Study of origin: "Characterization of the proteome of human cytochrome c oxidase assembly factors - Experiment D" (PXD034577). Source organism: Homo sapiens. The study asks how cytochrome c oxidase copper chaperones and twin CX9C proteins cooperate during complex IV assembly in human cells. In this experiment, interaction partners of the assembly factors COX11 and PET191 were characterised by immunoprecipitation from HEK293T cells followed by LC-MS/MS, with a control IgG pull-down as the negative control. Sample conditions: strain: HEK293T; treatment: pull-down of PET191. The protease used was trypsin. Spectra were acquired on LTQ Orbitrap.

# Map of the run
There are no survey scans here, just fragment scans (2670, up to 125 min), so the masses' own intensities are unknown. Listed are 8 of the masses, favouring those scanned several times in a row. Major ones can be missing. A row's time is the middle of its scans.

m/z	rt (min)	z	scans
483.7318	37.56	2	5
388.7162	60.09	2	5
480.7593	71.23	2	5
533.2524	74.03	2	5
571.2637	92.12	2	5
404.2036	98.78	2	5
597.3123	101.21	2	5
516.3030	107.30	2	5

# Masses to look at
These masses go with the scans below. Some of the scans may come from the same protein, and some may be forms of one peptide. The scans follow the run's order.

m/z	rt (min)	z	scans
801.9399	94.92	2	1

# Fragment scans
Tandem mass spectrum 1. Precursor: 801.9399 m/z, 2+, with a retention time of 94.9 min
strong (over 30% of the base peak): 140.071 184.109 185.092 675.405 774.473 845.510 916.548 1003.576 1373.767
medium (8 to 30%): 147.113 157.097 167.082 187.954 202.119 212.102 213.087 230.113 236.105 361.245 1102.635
Best candidate: QTPSSVSAAVGGTVTIK
How sure: firm, 99%
Peak assignments:
- y1, 147.113
- internal VG, 157.097
- internal PS-H2O, 167.082
- internal PS, 185.092
- a2, 202.119
- b2-H2O, 212.102
- b2-NH3, 213.087
- b2, 230.113
- y3, 361.245
- y7, 675.405
- y8, 774.473
- y9, 845.510
- y10, 916.548
- y11, 1003.576
- y15, 1373.767

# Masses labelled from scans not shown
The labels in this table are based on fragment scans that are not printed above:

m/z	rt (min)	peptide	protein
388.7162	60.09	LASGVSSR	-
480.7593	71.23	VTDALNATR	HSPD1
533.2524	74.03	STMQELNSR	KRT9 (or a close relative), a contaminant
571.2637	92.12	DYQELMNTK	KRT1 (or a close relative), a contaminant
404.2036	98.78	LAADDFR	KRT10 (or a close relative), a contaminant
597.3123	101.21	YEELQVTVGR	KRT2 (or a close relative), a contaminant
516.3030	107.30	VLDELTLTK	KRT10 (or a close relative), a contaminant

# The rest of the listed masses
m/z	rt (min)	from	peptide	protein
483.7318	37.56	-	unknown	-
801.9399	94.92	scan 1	QTPSSVSAAVGGTVTIK	-